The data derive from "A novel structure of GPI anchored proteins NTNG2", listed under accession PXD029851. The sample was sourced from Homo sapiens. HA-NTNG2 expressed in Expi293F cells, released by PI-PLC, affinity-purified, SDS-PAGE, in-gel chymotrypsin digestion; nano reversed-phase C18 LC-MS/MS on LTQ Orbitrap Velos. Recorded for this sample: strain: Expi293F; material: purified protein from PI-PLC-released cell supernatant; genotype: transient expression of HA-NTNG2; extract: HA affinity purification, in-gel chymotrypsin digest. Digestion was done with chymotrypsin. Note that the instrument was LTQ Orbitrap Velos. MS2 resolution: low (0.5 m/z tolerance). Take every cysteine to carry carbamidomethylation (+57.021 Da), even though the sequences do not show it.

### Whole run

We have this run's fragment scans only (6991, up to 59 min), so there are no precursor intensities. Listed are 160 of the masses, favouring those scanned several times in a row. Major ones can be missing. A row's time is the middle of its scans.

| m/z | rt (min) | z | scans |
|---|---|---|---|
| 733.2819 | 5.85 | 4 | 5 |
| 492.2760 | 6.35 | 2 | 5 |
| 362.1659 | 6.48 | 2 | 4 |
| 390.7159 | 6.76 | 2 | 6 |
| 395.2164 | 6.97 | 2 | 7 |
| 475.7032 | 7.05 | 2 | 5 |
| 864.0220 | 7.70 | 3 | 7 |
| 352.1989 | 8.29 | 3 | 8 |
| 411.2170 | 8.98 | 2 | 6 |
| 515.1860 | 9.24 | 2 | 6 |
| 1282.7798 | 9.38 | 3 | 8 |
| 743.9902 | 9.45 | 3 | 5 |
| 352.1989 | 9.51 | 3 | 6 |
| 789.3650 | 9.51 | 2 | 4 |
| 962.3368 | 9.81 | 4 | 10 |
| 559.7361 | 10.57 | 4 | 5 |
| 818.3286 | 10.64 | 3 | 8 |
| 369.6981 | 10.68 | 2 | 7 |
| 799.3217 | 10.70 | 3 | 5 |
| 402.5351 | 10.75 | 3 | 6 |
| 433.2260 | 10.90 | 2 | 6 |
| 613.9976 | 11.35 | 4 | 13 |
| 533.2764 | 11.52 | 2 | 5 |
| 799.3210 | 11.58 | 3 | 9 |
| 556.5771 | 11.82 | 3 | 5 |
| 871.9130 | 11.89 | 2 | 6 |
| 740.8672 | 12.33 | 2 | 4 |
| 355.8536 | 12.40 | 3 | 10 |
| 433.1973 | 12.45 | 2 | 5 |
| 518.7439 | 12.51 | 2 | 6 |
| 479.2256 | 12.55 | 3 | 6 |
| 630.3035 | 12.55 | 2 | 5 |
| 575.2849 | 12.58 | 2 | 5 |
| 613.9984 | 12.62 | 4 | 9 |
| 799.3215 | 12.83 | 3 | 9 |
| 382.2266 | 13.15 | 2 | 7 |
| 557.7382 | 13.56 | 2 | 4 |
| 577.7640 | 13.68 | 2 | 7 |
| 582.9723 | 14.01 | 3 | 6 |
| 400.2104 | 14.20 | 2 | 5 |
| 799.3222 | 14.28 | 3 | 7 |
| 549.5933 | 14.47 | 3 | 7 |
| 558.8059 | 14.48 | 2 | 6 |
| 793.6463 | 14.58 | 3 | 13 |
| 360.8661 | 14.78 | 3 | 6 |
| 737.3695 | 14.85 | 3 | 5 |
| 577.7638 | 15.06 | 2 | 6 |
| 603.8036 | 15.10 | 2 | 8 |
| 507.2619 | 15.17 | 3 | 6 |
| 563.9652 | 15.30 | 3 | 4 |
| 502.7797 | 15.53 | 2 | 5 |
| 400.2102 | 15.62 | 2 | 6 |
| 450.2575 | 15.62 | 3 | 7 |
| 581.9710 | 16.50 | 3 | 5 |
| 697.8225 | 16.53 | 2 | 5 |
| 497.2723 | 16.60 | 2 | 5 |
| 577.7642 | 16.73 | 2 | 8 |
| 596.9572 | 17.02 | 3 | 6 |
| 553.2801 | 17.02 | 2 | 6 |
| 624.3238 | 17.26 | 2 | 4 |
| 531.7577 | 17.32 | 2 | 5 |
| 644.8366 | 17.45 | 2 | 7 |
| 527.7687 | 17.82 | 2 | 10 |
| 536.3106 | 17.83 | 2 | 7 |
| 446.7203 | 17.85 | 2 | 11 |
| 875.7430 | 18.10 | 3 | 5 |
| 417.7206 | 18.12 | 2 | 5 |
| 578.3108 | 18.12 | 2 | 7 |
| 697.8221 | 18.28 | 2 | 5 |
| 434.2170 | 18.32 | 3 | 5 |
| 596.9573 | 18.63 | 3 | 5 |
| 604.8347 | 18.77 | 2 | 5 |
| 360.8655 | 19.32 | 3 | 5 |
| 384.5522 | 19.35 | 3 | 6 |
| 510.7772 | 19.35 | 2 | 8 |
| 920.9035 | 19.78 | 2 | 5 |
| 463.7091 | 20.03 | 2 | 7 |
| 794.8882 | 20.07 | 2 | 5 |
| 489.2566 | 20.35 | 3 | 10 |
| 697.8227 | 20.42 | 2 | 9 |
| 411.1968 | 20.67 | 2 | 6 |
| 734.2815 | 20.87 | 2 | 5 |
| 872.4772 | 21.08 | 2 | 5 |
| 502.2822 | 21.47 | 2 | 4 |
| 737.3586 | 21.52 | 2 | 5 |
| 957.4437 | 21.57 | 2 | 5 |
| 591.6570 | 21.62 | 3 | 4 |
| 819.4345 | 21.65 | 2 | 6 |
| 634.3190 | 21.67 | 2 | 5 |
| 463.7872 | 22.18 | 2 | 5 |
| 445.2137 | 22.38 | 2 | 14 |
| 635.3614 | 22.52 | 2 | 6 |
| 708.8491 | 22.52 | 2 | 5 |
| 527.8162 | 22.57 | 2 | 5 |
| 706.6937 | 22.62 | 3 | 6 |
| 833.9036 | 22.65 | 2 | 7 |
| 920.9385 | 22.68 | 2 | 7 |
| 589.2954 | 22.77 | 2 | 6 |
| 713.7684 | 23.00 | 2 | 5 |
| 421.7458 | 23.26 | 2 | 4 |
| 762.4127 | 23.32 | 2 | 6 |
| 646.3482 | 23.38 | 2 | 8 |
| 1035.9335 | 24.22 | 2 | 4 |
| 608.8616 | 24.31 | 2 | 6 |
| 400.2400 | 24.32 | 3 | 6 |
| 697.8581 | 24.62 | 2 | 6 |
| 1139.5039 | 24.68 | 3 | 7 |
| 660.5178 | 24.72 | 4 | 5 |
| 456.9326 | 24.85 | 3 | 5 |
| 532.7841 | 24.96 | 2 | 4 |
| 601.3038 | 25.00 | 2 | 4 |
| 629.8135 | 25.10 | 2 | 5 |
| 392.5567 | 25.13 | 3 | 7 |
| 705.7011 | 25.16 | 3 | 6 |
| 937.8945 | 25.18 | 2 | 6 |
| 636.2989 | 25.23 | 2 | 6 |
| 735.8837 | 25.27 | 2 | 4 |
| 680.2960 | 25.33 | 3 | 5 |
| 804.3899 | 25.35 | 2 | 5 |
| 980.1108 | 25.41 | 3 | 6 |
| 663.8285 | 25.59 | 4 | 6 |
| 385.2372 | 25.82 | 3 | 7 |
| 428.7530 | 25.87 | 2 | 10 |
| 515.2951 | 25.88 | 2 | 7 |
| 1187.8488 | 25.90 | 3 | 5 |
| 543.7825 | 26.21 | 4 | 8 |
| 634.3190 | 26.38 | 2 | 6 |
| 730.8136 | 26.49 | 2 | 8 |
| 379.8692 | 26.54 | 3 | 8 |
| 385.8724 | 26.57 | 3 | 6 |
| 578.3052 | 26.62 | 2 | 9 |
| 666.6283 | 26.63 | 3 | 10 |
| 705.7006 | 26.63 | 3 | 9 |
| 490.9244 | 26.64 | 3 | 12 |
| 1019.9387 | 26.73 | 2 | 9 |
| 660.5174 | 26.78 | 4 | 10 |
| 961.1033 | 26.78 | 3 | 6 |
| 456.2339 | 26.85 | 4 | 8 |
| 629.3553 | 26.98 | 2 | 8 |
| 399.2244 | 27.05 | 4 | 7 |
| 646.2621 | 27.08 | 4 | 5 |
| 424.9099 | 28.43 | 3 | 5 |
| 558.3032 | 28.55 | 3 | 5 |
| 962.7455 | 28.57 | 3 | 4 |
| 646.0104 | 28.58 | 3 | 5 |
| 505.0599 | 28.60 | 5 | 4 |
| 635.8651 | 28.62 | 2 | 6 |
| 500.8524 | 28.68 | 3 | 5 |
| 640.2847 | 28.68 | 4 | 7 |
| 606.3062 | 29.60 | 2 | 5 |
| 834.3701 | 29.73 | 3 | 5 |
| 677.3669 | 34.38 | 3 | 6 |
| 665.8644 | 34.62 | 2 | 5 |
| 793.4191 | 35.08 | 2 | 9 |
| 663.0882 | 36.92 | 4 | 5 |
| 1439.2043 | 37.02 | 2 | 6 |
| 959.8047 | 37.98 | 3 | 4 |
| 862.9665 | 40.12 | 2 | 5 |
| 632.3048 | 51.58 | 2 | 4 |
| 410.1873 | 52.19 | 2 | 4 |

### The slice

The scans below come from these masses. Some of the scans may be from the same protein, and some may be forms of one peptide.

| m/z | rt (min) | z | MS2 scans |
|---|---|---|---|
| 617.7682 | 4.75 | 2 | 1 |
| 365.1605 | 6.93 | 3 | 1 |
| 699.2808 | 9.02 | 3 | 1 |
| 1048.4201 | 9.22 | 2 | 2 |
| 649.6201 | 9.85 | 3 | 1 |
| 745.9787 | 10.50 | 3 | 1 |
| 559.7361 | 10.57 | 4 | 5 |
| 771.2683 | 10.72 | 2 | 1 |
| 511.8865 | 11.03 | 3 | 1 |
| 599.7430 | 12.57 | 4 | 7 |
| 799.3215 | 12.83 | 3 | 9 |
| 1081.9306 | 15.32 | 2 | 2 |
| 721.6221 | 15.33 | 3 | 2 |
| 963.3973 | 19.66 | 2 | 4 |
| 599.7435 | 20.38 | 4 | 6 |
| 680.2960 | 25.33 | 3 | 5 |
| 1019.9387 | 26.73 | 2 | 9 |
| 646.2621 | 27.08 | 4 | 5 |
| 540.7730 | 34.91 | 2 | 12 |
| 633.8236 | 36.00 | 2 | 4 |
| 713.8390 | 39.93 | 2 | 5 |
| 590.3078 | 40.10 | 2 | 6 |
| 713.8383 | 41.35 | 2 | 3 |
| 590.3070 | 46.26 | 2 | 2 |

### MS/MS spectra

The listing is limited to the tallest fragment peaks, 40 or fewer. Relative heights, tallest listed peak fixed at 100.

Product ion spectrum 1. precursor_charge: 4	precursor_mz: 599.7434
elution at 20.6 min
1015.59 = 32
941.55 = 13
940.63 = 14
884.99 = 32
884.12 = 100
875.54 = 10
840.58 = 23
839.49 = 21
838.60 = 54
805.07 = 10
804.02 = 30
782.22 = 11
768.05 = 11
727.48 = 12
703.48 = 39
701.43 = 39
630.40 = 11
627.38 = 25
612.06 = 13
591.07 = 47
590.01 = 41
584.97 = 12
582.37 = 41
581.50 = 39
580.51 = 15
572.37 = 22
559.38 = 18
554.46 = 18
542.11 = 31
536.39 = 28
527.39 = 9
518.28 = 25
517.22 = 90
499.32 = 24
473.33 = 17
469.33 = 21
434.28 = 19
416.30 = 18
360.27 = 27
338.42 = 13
Ion assignments:
mz,ion
469.33,y(11)+++
499.32,y(4)-H2O
517.22,y(4)
518.28,y(4) isotope
591.07,y(9)++
627.38,b(16)+++
630.40,y(5)
703.48,y(11)++
804.02,b(14)++
884.12,b(15)++
940.63,b(16)++
Candidates, best first:
1. CECREGAAGPKCDDCLPTHY | 90%
Protein: Netrin-G2 (NTNG2, Q96CW9)

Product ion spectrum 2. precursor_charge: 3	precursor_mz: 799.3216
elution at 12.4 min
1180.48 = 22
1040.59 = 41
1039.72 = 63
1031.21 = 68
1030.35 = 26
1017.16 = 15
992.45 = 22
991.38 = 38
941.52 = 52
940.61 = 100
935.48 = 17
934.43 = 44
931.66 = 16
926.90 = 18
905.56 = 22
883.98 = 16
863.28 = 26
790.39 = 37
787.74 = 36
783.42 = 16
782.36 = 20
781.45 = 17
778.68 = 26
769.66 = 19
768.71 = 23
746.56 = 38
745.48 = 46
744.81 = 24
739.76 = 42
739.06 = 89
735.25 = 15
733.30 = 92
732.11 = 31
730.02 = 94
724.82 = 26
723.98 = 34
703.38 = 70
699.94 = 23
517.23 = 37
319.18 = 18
Same neutral mass as scan 1, in a different charge state, but 8 min earlier. Shared peaks include scan 1's b(15)++, b(16)++, y(4) and y(11)++.
Ion assignments:
mz,ion
319.18,y(2)
517.23,y(4)
703.38,y(11)++
732.11,y(12)++
735.25,b(5)
739.06,b(19)+++
790.39,y(6)
863.28,b(7)
883.98,b(15)++
905.56,y(7)
934.43,b(8)
935.48,b(8) isotope
940.61,b(16)++
991.38,b(9)
992.45,b(9) isotope
1030.35,b(18)-H2O++
1039.72,b(18)++
1180.48,y(9)
Candidates, best first:
1. CECREGAAGPKCDDCLPTHY | 99%
Protein: Netrin-G2 (NTNG2, Q96CW9)

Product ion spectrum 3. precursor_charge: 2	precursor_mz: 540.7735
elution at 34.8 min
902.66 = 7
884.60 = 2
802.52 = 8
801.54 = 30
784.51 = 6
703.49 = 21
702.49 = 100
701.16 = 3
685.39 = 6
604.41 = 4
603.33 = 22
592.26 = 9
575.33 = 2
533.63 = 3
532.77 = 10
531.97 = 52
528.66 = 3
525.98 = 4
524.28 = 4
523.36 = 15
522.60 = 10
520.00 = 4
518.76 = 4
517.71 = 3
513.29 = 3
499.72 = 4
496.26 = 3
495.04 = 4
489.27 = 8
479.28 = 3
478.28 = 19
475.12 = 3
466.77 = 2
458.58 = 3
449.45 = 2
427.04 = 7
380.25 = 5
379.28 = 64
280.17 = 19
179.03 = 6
Ion assignments:
mz,ion
179.03,y(1)
280.17,y(2)
379.28,y(3)
380.25,y(3) isotope
478.28,y(4)
479.28,y(4) isotope
489.27,b(4)
531.97,parent-H2O++
592.26,y(5)
603.33,b(5)
604.41,b(5) isotope
685.39,b(6)-NH3
702.49,b(6)
703.49,b(6) isotope
784.51,b(7)-NH3
801.54,b(7)
802.52,b(7) isotope
884.60,b(8)-H2O
902.66,b(8)
Candidates, best first:
1. IDFLNVVTC | 99%
Protein: Netrin-G2 (NTNG2, Q96CW9)

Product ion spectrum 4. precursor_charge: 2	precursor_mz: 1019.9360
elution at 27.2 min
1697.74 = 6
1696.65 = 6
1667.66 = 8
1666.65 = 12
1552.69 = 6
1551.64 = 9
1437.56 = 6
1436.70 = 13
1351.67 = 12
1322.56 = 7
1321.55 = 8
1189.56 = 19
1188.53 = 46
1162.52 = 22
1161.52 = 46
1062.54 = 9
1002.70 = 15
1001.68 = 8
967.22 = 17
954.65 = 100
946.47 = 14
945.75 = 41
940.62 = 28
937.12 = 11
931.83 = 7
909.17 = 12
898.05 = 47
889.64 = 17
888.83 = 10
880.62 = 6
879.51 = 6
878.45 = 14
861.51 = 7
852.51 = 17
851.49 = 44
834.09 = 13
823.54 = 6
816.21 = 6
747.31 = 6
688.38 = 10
Ion assignments:
mz,ion
688.38,b(5)
823.54,a(6)
834.09,b(13)++
851.49,b(6)
852.51,b(6) isotope
861.51,y(7)-NH3
878.45,y(7)
879.51,y(7) isotope
898.05,b(14)++
954.65,b(15)++
1062.54,b(8)
1161.52,b(9)
1162.52,b(9) isotope
1188.53,y(10)
1189.56,y(10) isotope
1321.55,b(10)
1322.56,b(10) isotope
1351.67,y(11)
1436.70,b(11)
1437.56,b(11) isotope
1551.64,b(12)
1552.69,b(12) isotope
1666.65,b(13)
1667.66,b(13) isotope
1696.65,y(14)
1697.74,y(14) isotope
Candidates, best first:
1. WRQGCYPNVCDDDQLL | 99%
Protein: Netrin-G2 (NTNG2, Q96CW9)

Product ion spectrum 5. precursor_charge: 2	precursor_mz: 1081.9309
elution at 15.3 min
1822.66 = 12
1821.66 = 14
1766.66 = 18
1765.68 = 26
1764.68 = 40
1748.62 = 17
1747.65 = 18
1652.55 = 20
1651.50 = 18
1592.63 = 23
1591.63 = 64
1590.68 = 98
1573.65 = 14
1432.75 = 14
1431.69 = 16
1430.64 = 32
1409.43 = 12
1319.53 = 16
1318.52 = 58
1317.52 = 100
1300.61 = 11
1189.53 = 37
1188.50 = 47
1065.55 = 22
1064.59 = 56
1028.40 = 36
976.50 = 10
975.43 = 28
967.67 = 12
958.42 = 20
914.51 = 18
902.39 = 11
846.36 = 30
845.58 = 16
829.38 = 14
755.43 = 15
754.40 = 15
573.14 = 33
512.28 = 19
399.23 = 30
Ion assignments:
mz,ion
399.23,y(4)
512.28,y(5)
573.14,b(5)
754.40,y(7)
829.38,b(7)-NH3
845.58,y(14)++
846.36,b(7)
902.39,y(15)++
914.51,y(8)
958.42,b(8)-NH3
975.43,b(8)
976.50,b(8) isotope
1028.40,y(9)
1188.50,y(10)
1189.53,y(10) isotope
1300.61,y(11)-NH3
1317.52,y(11)
1318.52,y(11) isotope
1409.43,b(11)
1430.64,y(12)
1431.69,y(12) isotope
1573.65,y(13)-NH3
1590.68,y(13)
1591.63,y(13) isotope
1651.50,b(13)
1652.55,b(13) isotope
1747.65,b(14)-NH3
1748.62,b(14)-NH3 isotope
1764.68,b(14)
1765.68,b(14) isotope
1821.66,b(15)
1822.66,b(15) isotope
Candidates, best first:
1. DDENVCIECNCNQIGSVH | 99%
Protein: Netrin-G2 (NTNG2, Q96CW9)

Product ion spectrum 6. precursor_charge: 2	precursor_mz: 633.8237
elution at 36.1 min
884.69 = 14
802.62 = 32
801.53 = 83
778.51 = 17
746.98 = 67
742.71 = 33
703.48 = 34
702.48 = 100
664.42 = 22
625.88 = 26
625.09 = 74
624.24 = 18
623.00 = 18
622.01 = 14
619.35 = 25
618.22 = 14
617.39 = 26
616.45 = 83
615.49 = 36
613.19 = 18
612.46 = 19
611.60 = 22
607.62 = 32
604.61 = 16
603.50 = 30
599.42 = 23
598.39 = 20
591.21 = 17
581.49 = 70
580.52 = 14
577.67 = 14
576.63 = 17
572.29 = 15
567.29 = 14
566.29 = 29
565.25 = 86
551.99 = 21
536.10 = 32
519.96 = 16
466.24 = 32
Relative to scan 3, this peptide measures about 186.10 Da heavier. Recurring here: scan 3's b(5), b(6) and b(7). Shifted by that mass: scan 3's y(2) to 466.24 (y(4) here), y(3) to 565.25 (y(5) here), y(4) to 664.42 (y(6) here), y(5) to 778.51 (y(7) here).
Ion assignments:
mz,ion
466.24,y(4)
565.25,y(5)
566.29,y(5) isotope
603.50,b(5)
604.61,b(5) isotope
625.09,parent-H2O++
664.42,y(6)
702.48,b(6)
703.48,b(6) isotope
778.51,y(7)
801.53,b(7)
802.62,b(7) isotope
Candidates, best first:
1. IDFLNVVTCVS | 90%
Protein: Netrin-G2 (NTNG2, Q96CW9)

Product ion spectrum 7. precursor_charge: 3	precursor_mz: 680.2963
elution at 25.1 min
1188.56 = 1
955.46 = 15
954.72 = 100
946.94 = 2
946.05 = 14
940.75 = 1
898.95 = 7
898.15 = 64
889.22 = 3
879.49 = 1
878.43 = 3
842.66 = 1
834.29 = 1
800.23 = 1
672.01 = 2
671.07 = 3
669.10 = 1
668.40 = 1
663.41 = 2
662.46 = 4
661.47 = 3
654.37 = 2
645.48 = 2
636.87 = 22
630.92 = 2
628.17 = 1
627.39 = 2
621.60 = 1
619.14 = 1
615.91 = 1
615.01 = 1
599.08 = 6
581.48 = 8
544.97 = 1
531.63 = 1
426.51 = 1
Same neutral mass as scan 4, in a different charge state, but 2 min earlier. Shared peaks include scan 4's b(14)++, b(15)++, y(7) and y(10).
Ion assignments:
mz,ion
581.48,b(9)++
661.47,b(10)++
878.43,y(7)
879.49,y(7) isotope
898.15,b(14)++
954.72,b(15)++
1188.56,y(10)
Candidates, best first:
1. WRQGCYPNVCDDDQLL | 90%
Protein: Netrin-G2 (NTNG2, Q96CW9)

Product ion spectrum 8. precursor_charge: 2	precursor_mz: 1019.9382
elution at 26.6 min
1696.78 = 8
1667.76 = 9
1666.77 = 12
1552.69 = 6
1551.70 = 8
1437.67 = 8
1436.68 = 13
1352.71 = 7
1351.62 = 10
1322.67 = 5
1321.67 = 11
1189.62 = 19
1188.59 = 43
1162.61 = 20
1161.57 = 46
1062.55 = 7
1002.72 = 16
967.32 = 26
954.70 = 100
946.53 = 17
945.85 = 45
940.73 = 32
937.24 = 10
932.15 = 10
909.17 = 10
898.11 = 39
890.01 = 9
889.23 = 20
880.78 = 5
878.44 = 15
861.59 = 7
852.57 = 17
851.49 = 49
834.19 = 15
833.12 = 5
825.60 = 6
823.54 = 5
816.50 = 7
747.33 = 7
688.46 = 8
The same precursor as scan 4. Recurring here: that scan's b(13), b(13)++, b(14)++, b(15)++, y(7), y(10), y(11) and y(14).
Ion assignments:
mz,ion
688.46,b(5)
823.54,a(6)
834.19,b(13)++
851.49,b(6)
852.57,b(6) isotope
878.44,y(7)
898.11,b(14)++
954.70,b(15)++
1062.55,b(8)
1161.57,b(9)
1162.61,b(9) isotope
1188.59,y(10)
1189.62,y(10) isotope
1321.67,b(10)
1322.67,b(10) isotope
1351.62,y(11)
1352.71,y(11) isotope
1436.68,b(11)
1437.67,b(11) isotope
1666.77,b(13)
1667.76,b(13) isotope
1696.78,y(14)
Candidates, best first:
1. WRQGCYPNVCDDDQLL | 99%
Protein: Netrin-G2 (NTNG2, Q96CW9)

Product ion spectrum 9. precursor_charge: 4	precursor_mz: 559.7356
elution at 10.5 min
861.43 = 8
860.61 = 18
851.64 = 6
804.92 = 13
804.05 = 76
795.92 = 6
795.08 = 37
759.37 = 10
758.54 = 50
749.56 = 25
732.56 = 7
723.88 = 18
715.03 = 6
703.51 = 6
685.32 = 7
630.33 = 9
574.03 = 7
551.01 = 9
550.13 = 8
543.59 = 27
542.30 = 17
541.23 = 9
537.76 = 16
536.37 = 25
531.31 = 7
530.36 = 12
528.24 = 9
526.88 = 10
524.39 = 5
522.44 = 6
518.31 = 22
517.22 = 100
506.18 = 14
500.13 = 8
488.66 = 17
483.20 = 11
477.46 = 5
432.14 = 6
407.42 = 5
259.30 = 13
Compared with scan 2, the neutral mass is about 160.03 Da lighter. Shared peaks include that scan's y(4). Shifted by that mass, divided by the ion's charge: scan 2's b(15)++ to 804.05 (b(14)++ here), b(16)++ to 860.61 (b(15)++ here), y(6) to 630.33 (y(5) here).
Ion assignments:
mz,ion
259.30,y(4)++
483.20,b(13)+++
517.22,y(4)
518.31,y(4) isotope
536.37,b(14)+++
630.33,y(5)
685.32,b(6)-H2O
723.88,b(13)++
758.54,y(13)-H2O++
795.08,b(14)-H2O++
804.05,b(14)++
860.61,b(15)++
Candidates, best first:
1. ECREGAAGPKCDDCLPTHY | 90%
Protein: Netrin-G2 (NTNG2, Q96CW9)

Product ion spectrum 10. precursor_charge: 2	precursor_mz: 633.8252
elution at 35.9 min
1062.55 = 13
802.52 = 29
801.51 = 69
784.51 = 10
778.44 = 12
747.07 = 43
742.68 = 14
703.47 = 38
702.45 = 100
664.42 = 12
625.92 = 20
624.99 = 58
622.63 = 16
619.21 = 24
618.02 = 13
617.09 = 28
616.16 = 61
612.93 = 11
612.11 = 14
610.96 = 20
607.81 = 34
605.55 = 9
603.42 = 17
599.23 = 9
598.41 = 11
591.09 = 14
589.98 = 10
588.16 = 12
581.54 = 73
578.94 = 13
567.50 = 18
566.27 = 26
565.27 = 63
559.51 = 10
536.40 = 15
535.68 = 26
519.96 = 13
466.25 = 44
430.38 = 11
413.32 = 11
Same precursor as scan 6 and at about the same time. The peaks in common include that scan's b(5), b(6), b(7), y(4), y(5), y(6) and y(7).
Ion assignments:
mz,ion
466.25,y(4)
565.27,y(5)
566.27,y(5) isotope
603.42,b(5)
624.99,parent-H2O++
664.42,y(6)
702.45,b(6)
703.47,b(6) isotope
778.44,y(7)
784.51,b(7)-NH3
801.51,b(7)
802.52,b(7) isotope
1062.55,b(9)
Candidates, best first:
1. IDFLNVVTCVS | 99%
Protein: Netrin-G2 (NTNG2, Q96CW9)

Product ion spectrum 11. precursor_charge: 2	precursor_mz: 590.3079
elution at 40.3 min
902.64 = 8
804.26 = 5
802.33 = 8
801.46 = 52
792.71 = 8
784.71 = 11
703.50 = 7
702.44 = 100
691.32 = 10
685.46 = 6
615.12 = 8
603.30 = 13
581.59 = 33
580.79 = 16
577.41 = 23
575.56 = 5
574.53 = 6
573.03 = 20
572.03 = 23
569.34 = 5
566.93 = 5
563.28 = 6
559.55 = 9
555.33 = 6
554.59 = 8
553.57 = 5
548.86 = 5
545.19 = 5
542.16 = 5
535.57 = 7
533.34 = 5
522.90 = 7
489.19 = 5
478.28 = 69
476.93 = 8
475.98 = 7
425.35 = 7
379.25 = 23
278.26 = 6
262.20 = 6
Compared with scan 6, this peptide measures about 87.03 Da lighter. The peaks in common include that scan's b(5), b(6) and b(7). Moved by the same mass: that scan's y(4) to 379.25 (y(3) here), y(5) to 478.28 (y(4) here), y(6) to 577.41 (y(5) here), y(7) to 691.32 (y(6) here).
Ion assignments:
mz,ion
278.26,y(2)
379.25,y(3)
478.28,y(4)
489.19,b(4)
577.41,y(5)
581.59,parent-H2O++
603.30,b(5)
685.46,b(6)-NH3
691.32,y(6)
702.44,b(6)
703.50,b(6) isotope
801.46,b(7)
802.33,b(7) isotope
902.64,b(8)
Candidates, best first:
1. IDFLNVVTCV | 99%
Protein: Netrin-G2 (NTNG2, Q96CW9)

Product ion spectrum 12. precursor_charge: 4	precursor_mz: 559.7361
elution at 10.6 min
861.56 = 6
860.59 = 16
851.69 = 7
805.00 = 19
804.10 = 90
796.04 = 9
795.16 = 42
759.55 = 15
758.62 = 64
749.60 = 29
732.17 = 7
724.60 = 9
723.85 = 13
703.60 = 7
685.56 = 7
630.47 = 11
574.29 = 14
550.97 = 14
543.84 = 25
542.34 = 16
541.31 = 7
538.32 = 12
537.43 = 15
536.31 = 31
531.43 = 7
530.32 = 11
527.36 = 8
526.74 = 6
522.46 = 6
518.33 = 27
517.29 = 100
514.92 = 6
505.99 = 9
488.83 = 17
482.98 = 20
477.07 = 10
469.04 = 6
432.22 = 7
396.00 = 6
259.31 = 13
The same precursor as scan 9 and at about the same time. Recurring here: scan 9's b(13)++, b(14)++, b(14)+++, b(15)++, y(4), y(4)++ and y(5).
Ion assignments:
mz,ion
259.31,y(4)++
517.29,y(4)
518.33,y(4) isotope
536.31,b(14)+++
574.29,b(15)+++
630.47,y(5)
723.85,b(13)++
732.17,y(12)++
795.16,b(14)-H2O++ or b(14)-NH3++
804.10,b(14)++
860.59,b(15)++
Candidates, best first:
1. ECREGAAGPKCDDCLPTHY | 90%
Protein: Netrin-G2 (NTNG2, Q96CW9)

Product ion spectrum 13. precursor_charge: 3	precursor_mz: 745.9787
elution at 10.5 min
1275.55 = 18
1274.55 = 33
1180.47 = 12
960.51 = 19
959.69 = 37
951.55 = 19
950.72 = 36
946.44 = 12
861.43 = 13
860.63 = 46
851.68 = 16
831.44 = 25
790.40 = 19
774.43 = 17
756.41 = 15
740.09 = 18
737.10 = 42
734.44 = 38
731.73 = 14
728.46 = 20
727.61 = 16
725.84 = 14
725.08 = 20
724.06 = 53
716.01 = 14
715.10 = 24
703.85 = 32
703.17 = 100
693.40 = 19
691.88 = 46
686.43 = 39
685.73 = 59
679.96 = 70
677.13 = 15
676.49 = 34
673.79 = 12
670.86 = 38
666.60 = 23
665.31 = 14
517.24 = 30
Same neutral mass as scan 9, at another charge and at about the same time. The peaks in common include scan 9's b(13)++, b(15)++ and y(4).
Ion assignments:
mz,ion
517.24,y(4)
666.60,b(12)++
685.73,b(18)+++
715.10,b(13)-H2O++
724.06,b(13)++
731.73,y(12)++
740.09,parent-H2O+++
756.41,b(7)-H2O
774.43,b(7)
790.40,y(6)
831.44,b(8) or y(15)++
860.63,b(15)++
959.69,b(17)++
1180.47,y(9)
Candidates, best first:
1. ECREGAAGPKCDDCLPTHY | 90%
Protein: Netrin-G2 (NTNG2, Q96CW9)

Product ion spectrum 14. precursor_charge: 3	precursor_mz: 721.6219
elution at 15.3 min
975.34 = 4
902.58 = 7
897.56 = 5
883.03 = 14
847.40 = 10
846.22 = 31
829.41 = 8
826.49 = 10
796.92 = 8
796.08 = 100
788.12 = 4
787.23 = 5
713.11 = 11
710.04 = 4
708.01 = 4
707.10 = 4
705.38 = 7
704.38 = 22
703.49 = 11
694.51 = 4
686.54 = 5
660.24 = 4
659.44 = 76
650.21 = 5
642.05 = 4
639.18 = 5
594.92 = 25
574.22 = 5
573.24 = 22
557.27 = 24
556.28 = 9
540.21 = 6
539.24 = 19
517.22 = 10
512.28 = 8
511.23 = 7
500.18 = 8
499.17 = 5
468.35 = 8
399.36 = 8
Same neutral mass as scan 5, in a different charge state and at about the same time. Recurring here: that scan's b(5), b(7), b(8), y(4) and y(5).
Ion assignments:
mz,ion
399.36,y(4)
512.28,y(5)
556.28,b(5)-NH3
573.24,b(5)
574.22,b(5) isotope
594.92,y(10)++
659.44,y(11)++
796.08,y(13)++
826.49,b(13)++
829.41,b(7)-NH3
846.22,b(7)
847.40,b(7) isotope
883.03,b(14)++
975.34,b(8)
Candidates, best first:
1. DDENVCIECNCNQIGSVH | 90%
Protein: Netrin-G2 (NTNG2, Q96CW9)

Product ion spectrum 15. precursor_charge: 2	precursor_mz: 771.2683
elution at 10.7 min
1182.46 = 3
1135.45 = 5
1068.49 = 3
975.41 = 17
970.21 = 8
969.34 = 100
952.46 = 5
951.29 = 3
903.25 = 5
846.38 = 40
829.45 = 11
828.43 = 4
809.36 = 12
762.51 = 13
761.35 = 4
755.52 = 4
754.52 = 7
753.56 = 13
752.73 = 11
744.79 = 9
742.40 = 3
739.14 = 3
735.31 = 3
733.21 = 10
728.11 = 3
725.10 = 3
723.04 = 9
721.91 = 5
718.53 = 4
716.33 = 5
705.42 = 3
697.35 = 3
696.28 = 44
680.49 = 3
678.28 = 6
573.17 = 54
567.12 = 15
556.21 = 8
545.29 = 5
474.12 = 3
Relative to scan 14, the neutral mass is about 621.32 Da lighter. Shared peaks include scan 14's b(5), b(7) and b(8).
Ion assignments:
mz,ion
474.12,b(4)
545.29,a(5)
556.21,b(5)-NH3
567.12,y(4)
573.17,b(5)
678.28,y(5)-H2O
696.28,y(5)
697.35,y(5) isotope
716.33,b(6)-NH3
733.21,b(6)
762.51,parent-H2O++
809.36,y(6)
828.43,b(7)-H2O
829.45,b(7)-NH3
846.38,b(7)
951.29,y(7)-H2O
969.34,y(7)
970.21,y(7) isotope
975.41,b(8)
1068.49,y(8)
1135.45,b(9)
1182.46,y(9)
Candidates, best first:
1. DDENVCIECNCN | 99%
Protein: Netrin-G2 (NTNG2, Q96CW9)

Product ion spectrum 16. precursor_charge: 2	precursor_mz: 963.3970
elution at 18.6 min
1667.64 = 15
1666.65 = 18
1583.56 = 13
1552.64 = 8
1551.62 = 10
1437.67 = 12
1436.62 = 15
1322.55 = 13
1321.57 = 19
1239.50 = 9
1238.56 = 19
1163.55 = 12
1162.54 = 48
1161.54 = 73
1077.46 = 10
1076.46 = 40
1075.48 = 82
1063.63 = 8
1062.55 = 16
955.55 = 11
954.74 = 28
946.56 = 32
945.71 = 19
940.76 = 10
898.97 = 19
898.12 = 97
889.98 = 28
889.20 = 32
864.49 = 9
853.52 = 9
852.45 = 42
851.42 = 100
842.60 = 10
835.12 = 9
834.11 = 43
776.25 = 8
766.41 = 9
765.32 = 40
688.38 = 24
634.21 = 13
Relative to scan 4, the neutral mass is about 113.08 Da lighter. The peaks in common include that scan's b(8), b(9), b(10), b(11), b(12), b(13), b(13)++ and b(14)++. Shifted by that mass: that scan's y(7) to 765.32 (y(6) here), y(10) to 1075.48 (y(9) here), y(11) to 1238.56 (y(10) here), y(14) to 1583.56 (y(13) here).
Ion assignments:
mz,ion
688.38,b(5)
765.32,y(6)
766.41,y(6) isotope
776.25,b(12)++
834.11,b(13)++
851.42,b(6)
852.45,b(6) isotope
864.49,y(7)
898.12,b(14)++
954.74,parent-H2O++
1062.55,b(8)
1063.63,b(8) isotope
1075.48,y(9)
1076.46,y(9) isotope
1161.54,b(9)
1162.54,b(9) isotope
1238.56,y(10)
1239.50,y(10) isotope
1321.57,b(10)
1322.55,b(10) isotope
1436.62,b(11)
1437.67,b(11) isotope
1551.62,b(12)
1552.64,b(12) isotope
1583.56,y(13)
1666.65,b(13)
1667.64,b(13) isotope
Candidates, best first:
1. WRQGCYPNVCDDDQL | 99%
Protein: Netrin-G2 (NTNG2, Q96CW9)

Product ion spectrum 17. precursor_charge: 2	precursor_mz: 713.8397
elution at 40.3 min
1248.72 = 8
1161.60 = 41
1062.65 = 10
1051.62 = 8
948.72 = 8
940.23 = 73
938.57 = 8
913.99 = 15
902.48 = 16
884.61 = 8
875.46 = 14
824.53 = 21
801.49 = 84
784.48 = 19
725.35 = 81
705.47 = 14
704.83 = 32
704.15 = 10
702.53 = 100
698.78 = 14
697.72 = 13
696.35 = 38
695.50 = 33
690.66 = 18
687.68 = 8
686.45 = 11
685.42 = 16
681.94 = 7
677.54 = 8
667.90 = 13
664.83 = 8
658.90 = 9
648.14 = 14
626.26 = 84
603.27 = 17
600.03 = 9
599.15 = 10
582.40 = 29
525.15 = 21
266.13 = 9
Against scan 10, this peptide measures about 160.03 Da heavier. The peaks in common include scan 10's b(5), b(6), b(7) and b(9). Shifted by that mass: that scan's y(4) to 626.26 (y(5) here), y(5) to 725.35 (y(6) here), y(6) to 824.53 (y(7) here), y(7) to 938.57 (y(8) here).
Ion assignments:
mz,ion
266.13,y(2)
525.15,y(4)
603.27,b(5)
626.26,y(5)
685.42,b(6)-NH3
702.53,b(6)
704.83,parent-H2O++
725.35,y(6)
784.48,b(7)-NH3
801.49,b(7)
824.53,y(7)
884.61,b(8)-H2O
902.48,b(8)
938.57,y(8)
1051.62,y(9)
1062.65,b(9)
1161.60,b(10)
1248.72,b(11)
Candidates, best first:
1. IDFLNVVTCVSC | 99%
Protein: Netrin-G2 (NTNG2, Q96CW9)

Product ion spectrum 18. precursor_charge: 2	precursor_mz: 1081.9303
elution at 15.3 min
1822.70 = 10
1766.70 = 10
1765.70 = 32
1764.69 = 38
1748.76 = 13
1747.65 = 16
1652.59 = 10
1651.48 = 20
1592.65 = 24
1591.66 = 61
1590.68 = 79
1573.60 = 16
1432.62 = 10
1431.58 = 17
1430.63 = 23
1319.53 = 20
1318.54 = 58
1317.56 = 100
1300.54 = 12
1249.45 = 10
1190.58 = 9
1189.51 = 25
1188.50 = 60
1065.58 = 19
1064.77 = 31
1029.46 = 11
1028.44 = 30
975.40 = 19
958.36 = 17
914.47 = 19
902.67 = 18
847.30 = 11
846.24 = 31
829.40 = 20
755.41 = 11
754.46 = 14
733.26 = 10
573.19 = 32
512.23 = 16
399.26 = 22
The same precursor as scan 5 and at about the same time. Shared peaks include scan 5's y(7), y(8), y(9), y(10), y(11), y(12), y(13) and y(15)++.
Ion assignments:
mz,ion
399.26,y(4)
512.23,y(5)
573.19,b(5)
733.26,b(6)
754.46,y(7)
829.40,b(7)-NH3
846.24,b(7)
847.30,b(7) isotope
902.67,y(15)++
914.47,y(8)
958.36,b(8)-NH3
975.40,b(8)
1028.44,y(9)
1029.46,y(9) isotope
1188.50,y(10)
1189.51,y(10) isotope
1249.45,b(10)
1300.54,y(11)-NH3
1317.56,y(11)
1318.54,y(11) isotope
1430.63,y(12)
1431.58,y(12) isotope
1573.60,y(13)-NH3
1590.68,y(13)
1591.66,y(13) isotope
1651.48,b(13)
1652.59,b(13) isotope
1747.65,b(14)-NH3
1748.76,b(14)-NH3 isotope
1764.69,b(14)
1765.70,b(14) isotope
Candidates, best first:
1. DDENVCIECNCNQIGSVH | 99%
Protein: Netrin-G2 (NTNG2, Q96CW9)

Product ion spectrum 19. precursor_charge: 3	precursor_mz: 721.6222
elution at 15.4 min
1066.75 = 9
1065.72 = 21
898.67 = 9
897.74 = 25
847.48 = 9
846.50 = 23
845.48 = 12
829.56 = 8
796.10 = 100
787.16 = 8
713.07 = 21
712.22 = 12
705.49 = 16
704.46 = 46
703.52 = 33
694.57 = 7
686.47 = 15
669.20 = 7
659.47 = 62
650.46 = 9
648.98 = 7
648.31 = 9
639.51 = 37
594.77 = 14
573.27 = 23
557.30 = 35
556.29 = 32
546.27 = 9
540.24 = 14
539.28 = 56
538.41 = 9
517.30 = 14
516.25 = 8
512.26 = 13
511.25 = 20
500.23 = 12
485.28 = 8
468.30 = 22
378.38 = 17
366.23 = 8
The same precursor as scan 14 and at about the same time. Recurring here: that scan's b(5), b(7), y(10)++, y(11)++ and y(13)++.
Ion assignments:
mz,ion
556.29,b(5)-NH3
573.27,b(5)
594.77,y(10)++
650.46,y(11)-H2O++
659.47,y(11)++
796.10,y(13)++
845.48,y(14)++
846.50,b(7)
847.48,b(7) isotope
Candidates, best first:
1. DDENVCIECNCNQIGSVH | 90%
Protein: Netrin-G2 (NTNG2, Q96CW9)

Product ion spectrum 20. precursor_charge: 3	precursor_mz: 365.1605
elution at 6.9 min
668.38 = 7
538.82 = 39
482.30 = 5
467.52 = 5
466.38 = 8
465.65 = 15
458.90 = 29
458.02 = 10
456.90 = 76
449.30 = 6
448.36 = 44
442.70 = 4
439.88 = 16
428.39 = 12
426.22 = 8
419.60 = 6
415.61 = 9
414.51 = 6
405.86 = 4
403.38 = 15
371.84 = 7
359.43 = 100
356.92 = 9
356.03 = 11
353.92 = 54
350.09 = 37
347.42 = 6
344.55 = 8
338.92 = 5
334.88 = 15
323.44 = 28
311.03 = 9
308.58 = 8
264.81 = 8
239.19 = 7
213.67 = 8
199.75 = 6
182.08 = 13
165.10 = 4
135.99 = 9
Ion assignments:
mz,ion
135.99,imm. Y
182.08,y(1)
213.67,b(3)++
239.19,y(2)
334.88,y(5)++
359.43,parent-H2O+++
371.84,b(5)++
403.38,y(6)++
426.22,b(3)
428.39,b(6)++
456.90,b(7)++
668.38,y(5)
Candidates, best first:
1. CQHCRLGY | 99%
Protein: Netrin-G2 (NTNG2, Q96CW9)

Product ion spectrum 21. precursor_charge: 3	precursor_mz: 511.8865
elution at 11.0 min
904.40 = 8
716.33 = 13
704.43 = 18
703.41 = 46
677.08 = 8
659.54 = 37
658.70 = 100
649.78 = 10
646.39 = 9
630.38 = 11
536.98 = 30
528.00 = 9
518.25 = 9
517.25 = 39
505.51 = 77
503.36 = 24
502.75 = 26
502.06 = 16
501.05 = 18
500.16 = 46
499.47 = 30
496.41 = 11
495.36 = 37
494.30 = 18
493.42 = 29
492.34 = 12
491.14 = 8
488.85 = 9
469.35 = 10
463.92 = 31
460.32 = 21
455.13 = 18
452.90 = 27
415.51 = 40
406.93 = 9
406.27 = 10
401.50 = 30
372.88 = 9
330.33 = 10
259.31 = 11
Compared with scan 9, the neutral mass is about 702.28 Da lighter. Shared peaks include scan 9's y(4), y(4)++ and y(5). Shifted by that mass, divided by the ion's charge: scan 9's b(13)++ to 372.88 (b(7)++ here), b(14)++ to 452.90 (b(8)++ here).
Ion assignments:
mz,ion
259.31,y(4)++
372.88,b(7)++
452.90,b(8)++
469.35,y(11)+++
500.16,b(9)-H2O++ or y(4)-NH3
517.25,y(4)
518.25,y(4) isotope
630.38,y(5)
677.08,b(12)++
703.41,y(11)++
904.40,b(8)
Candidates, best first:
1. AGPKCDDCLPTHY | 90%
Protein: Netrin-G2 (NTNG2, Q96CW9)

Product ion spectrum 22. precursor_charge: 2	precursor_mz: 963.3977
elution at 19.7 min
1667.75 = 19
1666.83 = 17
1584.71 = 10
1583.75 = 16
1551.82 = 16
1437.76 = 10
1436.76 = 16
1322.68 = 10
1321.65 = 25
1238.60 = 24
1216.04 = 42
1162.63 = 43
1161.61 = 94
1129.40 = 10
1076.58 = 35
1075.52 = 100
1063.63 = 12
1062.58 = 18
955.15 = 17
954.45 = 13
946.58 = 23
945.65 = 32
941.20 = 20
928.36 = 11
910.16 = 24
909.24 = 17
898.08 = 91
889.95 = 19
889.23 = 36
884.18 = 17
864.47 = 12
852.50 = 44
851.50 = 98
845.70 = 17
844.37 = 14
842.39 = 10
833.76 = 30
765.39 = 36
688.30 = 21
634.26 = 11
Same precursor as scan 16. Recurring here: that scan's b(12), b(13), b(14)++, y(6), y(7), y(9), y(10) and y(13).
Ion assignments:
mz,ion
688.30,b(5)
765.39,y(6)
851.50,b(6)
852.50,b(6) isotope
864.47,y(7)
898.08,b(14)++
954.45,parent-H2O++
1062.58,b(8)
1063.63,b(8) isotope
1075.52,y(9)
1076.58,y(9) isotope
1161.61,b(9)
1162.63,b(9) isotope
1238.60,y(10)
1321.65,b(10)
1322.68,b(10) isotope
1436.76,b(11)
1437.76,b(11) isotope
1551.82,b(12)
1583.75,y(13)
1584.71,y(13) isotope
1666.83,b(13)
1667.75,b(13) isotope
Candidates, best first:
1. WRQGCYPNVCDDDQL | 99%
Protein: Netrin-G2 (NTNG2, Q96CW9)

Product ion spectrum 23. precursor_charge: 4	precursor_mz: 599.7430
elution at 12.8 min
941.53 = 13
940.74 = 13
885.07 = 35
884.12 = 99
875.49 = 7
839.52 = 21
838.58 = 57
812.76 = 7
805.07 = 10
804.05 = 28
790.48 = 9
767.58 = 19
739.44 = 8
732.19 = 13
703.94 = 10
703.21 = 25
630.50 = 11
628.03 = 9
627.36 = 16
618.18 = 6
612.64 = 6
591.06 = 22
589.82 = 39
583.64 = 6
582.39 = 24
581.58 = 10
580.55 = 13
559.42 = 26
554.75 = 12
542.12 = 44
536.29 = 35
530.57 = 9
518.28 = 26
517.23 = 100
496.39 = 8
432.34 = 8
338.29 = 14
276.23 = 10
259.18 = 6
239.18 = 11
The same neutral mass as scan 2, in a different charge state and at about the same time. Shared peaks include scan 2's b(15)++, b(16)++, y(4), y(6) and y(12)++.
Ion assignments:
mz,ion
259.18,y(4)++
432.34,b(7)++
496.39,b(9)++
517.23,y(4)
518.28,y(4) isotope
554.75,y(15)+++
589.82,b(15)+++
627.36,b(16)+++
630.50,y(5)
703.21,y(11)++ or y(18)+++
732.19,y(12)++
767.58,y(13)++
790.48,y(6)
804.05,b(14)++
884.12,b(15)++
940.74,b(16)++
Candidates, best first:
1. CECREGAAGPKCDDCLPTHY | 90%
Protein: Netrin-G2 (NTNG2, Q96CW9)

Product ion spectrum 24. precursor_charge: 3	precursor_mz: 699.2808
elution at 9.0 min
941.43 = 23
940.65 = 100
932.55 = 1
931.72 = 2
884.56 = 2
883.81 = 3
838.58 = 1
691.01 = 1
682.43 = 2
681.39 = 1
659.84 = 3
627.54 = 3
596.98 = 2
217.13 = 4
Relative to scan 23, the neutral mass is about 300.12 Da lighter. The peaks in common include that scan's b(15)++, b(16)++ and b(16)+++. Shifted by that mass: that scan's y(4) to 217.13 (y(2) here).
Ion assignments:
mz,ion
217.13,y(2)
596.98,y(16)-H2O+++
627.54,b(16)+++
659.84,b(17)+++
883.81,b(15)++
940.65,b(16)++
Candidates, best first:
1. CECREGAAGPKCDDCLPT | 60%
Protein: Netrin-G2 (NTNG2, Q96CW9), if the peptide is right

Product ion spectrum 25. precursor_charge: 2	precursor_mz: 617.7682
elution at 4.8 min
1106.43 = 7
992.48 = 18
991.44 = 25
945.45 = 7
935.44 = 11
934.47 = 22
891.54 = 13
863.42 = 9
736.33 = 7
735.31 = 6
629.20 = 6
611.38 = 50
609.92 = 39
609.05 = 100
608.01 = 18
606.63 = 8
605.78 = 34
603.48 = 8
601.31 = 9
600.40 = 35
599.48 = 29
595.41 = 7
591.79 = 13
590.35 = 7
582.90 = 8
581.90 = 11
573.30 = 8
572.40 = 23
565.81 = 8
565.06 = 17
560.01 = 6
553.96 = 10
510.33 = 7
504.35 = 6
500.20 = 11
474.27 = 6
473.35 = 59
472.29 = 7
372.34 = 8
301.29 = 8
Against scan 2, the neutral mass is about 1161.42 Da lighter. Recurring here: scan 2's b(5), b(7), b(8) and b(9).
Ion assignments:
mz,ion
301.29,y(3)
372.34,y(4)
473.35,y(9)++
609.05,parent-H2O++
735.31,b(5)
863.42,b(7)
934.47,b(8)
935.44,b(8) isotope
945.45,y(9)
991.44,b(9)
992.48,b(9) isotope
Candidates, best first:
1. CECREGAAGPK | 99%
Protein: Netrin-G2 (NTNG2, Q96CW9)

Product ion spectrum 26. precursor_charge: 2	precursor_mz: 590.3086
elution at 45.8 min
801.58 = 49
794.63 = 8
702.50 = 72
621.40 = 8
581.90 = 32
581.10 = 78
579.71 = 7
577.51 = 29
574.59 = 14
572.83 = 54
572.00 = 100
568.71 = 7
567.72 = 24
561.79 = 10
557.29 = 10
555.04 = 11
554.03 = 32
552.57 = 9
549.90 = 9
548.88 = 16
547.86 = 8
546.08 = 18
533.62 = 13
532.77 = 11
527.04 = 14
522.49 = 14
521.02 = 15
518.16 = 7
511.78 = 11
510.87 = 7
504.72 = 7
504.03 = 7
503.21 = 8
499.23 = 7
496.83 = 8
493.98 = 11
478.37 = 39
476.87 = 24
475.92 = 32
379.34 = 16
Ion assignments: none made
Candidates, best first: no confident match

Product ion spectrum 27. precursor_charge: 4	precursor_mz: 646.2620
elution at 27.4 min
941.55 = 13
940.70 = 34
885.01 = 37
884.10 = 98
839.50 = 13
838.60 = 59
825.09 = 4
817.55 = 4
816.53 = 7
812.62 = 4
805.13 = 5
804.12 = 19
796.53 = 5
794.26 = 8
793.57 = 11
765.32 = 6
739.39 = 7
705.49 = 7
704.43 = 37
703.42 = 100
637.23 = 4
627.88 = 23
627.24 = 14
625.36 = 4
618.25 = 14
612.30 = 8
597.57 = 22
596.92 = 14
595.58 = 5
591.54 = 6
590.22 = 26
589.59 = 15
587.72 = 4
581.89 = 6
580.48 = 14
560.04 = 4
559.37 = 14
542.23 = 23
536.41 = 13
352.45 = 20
Against scan 1, the neutral mass is about 186.07 Da heavier. Shared peaks include scan 1's b(14)++, b(15)++ and b(16)++. Moved by the same mass, divided by the ion's charge: that scan's y(4) to 703.42 (y(5) here), y(11)++ to 796.53 (y(12)++ here).
Ion assignments:
mz,ion
352.45,y(5)++
703.42,y(5)
704.43,y(5) isotope
793.57,b(20)+++
796.53,y(12)++
804.12,b(14)++
825.09,y(13)++
884.10,b(15)++
940.70,b(16)++
Candidates, best first:
1. CECREGAAGPKCDDCLPTHYW | 90%
Protein: Netrin-G2 (NTNG2, Q96CW9)

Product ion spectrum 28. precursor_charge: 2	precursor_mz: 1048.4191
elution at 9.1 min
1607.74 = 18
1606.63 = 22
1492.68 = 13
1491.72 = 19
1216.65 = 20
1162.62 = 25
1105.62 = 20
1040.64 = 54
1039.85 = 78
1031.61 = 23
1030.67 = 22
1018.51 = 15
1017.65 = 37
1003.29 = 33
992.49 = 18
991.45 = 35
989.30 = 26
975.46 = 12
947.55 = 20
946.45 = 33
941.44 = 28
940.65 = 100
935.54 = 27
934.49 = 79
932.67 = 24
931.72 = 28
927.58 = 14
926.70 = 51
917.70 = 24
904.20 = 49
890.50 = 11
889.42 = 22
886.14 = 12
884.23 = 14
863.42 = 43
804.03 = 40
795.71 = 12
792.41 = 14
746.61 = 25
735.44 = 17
Relative to scan 2, this peptide measures about 300.12 Da lighter. Recurring here: scan 2's b(5), b(7), b(8), b(9) and b(16)++.
Ion assignments:
mz,ion
735.44,b(5)
792.41,b(6)
804.03,b(14)++
863.42,b(7)
904.20,y(16)++
934.49,b(8)
935.54,b(8) isotope
940.65,b(16)++
991.45,b(9)
992.49,b(9) isotope
1039.85,parent-H2O++
1105.62,y(9)
1162.62,y(10)
1216.65,b(11)
1491.72,b(13)
1492.68,b(13) isotope
1606.63,b(14)
1607.74,b(14) isotope
Candidates, best first:
1. CECREGAAGPKCDDCLPT | 99%
Protein: Netrin-G2 (NTNG2, Q96CW9)

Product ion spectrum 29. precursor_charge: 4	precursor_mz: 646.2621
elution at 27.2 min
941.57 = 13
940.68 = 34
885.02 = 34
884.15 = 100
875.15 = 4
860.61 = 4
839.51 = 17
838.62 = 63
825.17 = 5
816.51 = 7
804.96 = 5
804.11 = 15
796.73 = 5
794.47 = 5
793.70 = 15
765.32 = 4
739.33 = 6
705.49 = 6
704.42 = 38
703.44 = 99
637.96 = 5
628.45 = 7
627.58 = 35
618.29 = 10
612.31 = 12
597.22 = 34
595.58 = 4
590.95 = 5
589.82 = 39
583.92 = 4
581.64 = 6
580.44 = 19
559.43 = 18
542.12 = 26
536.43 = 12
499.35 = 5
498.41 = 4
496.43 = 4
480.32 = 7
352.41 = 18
Same precursor as scan 27 and at about the same time. The peaks in common include scan 27's b(14)++, b(15)++, b(16)++, b(20)+++, y(5), y(5)++ and y(13)++.
Ion assignments:
mz,ion
352.41,y(5)++
496.43,b(9)++
536.43,b(14)+++ or b(10)-NH3++
589.82,b(15)+++
627.58,b(16)+++
703.44,y(5)
704.42,y(5) isotope
793.70,b(20)+++
804.11,b(14)++
825.17,y(13)++
860.61,y(14)++
884.15,b(15)++
940.68,b(16)++
Candidates, best first:
1. CECREGAAGPKCDDCLPTHYW | 99%
Protein: Netrin-G2 (NTNG2, Q96CW9)

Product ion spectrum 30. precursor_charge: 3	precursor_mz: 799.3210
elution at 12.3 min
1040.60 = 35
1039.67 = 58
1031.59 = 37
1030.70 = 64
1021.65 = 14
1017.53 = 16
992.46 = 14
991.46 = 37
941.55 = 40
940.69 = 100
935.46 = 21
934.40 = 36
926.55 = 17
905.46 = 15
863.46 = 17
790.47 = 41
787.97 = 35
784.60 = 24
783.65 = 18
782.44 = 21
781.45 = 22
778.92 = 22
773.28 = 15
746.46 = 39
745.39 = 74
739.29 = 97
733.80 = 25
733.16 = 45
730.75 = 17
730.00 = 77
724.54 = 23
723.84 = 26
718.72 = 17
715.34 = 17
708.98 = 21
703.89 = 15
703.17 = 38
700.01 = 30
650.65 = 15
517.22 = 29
Same neutral mass as scan 23, in a different charge state. The peaks in common include scan 23's b(16)++, y(4) and y(6).
Ion assignments:
mz,ion
517.22,y(4)
703.17,y(11)++ or y(18)+++
739.29,b(19)+++
790.47,y(6)
863.46,b(7)
905.46,y(7)
934.40,b(8)
935.46,b(8) isotope
940.69,b(16)++
991.46,b(9)
992.46,b(9) isotope
1039.67,b(18)++
Candidates, best first:
1. CECREGAAGPKCDDCLPTHY | 90%
Protein: Netrin-G2 (NTNG2, Q96CW9)

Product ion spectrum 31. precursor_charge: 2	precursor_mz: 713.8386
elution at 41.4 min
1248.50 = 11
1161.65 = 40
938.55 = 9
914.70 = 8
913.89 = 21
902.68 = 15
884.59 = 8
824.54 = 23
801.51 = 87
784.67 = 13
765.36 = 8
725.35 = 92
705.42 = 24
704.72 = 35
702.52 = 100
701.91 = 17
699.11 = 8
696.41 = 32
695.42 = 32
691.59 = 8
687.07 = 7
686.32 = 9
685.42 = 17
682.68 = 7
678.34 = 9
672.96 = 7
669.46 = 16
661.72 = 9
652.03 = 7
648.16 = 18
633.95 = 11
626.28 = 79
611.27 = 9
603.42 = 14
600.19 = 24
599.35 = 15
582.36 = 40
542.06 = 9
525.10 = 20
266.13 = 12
Same precursor as scan 17. The peaks in common include that scan's b(10), b(11), y(2), y(4), y(5), y(6), y(7) and y(8).
Ion assignments:
mz,ion
266.13,y(2)
525.10,y(4)
603.42,b(5)
626.28,y(5)
685.42,b(6)-NH3
686.32,b(6)-NH3 isotope
702.52,b(6)
704.72,parent-H2O++
725.35,y(6)
801.51,b(7)
824.54,y(7)
884.59,b(8)-H2O
902.68,b(8)
938.55,y(8)
1161.65,b(10)
1248.50,b(11)
Candidates, best first:
1. IDFLNVVTCVSC | 99%
Protein: Netrin-G2 (NTNG2, Q96CW9)

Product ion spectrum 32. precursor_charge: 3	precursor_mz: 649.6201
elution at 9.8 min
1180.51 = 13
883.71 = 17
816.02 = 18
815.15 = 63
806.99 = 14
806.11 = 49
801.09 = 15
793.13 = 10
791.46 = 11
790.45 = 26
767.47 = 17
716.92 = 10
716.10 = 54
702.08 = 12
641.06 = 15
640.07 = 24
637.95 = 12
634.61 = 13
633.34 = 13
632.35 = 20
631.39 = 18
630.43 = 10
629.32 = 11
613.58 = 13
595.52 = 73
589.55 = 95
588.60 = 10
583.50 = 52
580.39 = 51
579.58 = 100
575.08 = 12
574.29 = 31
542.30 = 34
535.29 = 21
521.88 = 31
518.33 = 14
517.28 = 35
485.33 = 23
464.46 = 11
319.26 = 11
Compared with scan 9, this peptide measures about 289.07 Da lighter. The peaks in common include that scan's y(4). Moved by the same mass, divided by the ion's charge: scan 9's b(13)++ to 579.58 (b(11)++ here), b(15)++ to 716.10 (b(13)++ here).
Ion assignments:
mz,ion
319.26,y(2)
464.46,b(9)++
485.33,b(5)
517.28,y(4)
518.33,y(4) isotope
521.88,b(10)++
542.30,b(6)
579.58,b(11)++
589.55,b(16)+++
716.10,b(13)++
767.47,b(8) or y(13)++
790.45,y(6)
791.46,y(6) isotope
806.11,b(15)-H2O++
815.15,b(15)++
883.71,b(16)++
1180.51,y(9)
Candidates, best first:
1. REGAAGPKCDDCLPTHY | 99%
Protein: Netrin-G2 (NTNG2, Q96CW9)

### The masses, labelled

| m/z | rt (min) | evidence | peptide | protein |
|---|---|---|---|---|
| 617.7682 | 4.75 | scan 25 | CECREGAAGPK | NTNG2 |
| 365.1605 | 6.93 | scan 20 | CQHCRLGY | NTNG2 |
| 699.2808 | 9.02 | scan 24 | CECREGAAGPKCDDCLPT (uncertain) | NTNG2, if the peptide is right |
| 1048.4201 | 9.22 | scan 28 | CECREGAAGPKCDDCLPT | NTNG2 |
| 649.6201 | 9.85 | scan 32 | REGAAGPKCDDCLPTHY | NTNG2 |
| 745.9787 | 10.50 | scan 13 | ECREGAAGPKCDDCLPTHY | NTNG2 |
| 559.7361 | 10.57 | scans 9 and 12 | ECREGAAGPKCDDCLPTHY | NTNG2 |
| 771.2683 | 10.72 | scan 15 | DDENVCIECNCN | NTNG2 |
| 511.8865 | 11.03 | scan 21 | AGPKCDDCLPTHY | NTNG2 |
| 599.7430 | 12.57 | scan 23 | CECREGAAGPKCDDCLPTHY | NTNG2 |
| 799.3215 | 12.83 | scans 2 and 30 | CECREGAAGPKCDDCLPTHY | NTNG2 |
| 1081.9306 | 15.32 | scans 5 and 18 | DDENVCIECNCNQIGSVH | NTNG2 |
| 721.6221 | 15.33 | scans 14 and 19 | DDENVCIECNCNQIGSVH | NTNG2 |
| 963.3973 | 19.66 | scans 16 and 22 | WRQGCYPNVCDDDQL | NTNG2 |
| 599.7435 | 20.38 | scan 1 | CECREGAAGPKCDDCLPTHY | NTNG2 |
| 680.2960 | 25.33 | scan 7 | WRQGCYPNVCDDDQLL | NTNG2 |
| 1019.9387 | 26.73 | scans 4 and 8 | WRQGCYPNVCDDDQLL | NTNG2 |
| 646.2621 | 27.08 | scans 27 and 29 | CECREGAAGPKCDDCLPTHYW | NTNG2 |
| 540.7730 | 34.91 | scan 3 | IDFLNVVTC | NTNG2 |
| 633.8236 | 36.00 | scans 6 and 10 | IDFLNVVTCVS | NTNG2 |
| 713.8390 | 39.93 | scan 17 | IDFLNVVTCVSC | NTNG2 |
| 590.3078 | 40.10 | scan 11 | IDFLNVVTCV | NTNG2 |
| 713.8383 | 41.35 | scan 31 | IDFLNVVTCVSC | NTNG2 |
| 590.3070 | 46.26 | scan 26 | unassigned | - |

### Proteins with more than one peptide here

- Scans 1, 2, 3, 4, 5, 6, 7, 8, 9, 10, 11, 12, 13, 14, 15, 16, 17, 18, 19, 20, 21, 22, 23, 25, 27, 28, 29, 30, 31 and 32: 16 peptides of Netrin-G2 (NTNG2, Q96CW9). These scans cover residues 365-376, 385-392, 401-418 and 427-462 of its 530 residues. Scan 24 may belong here too.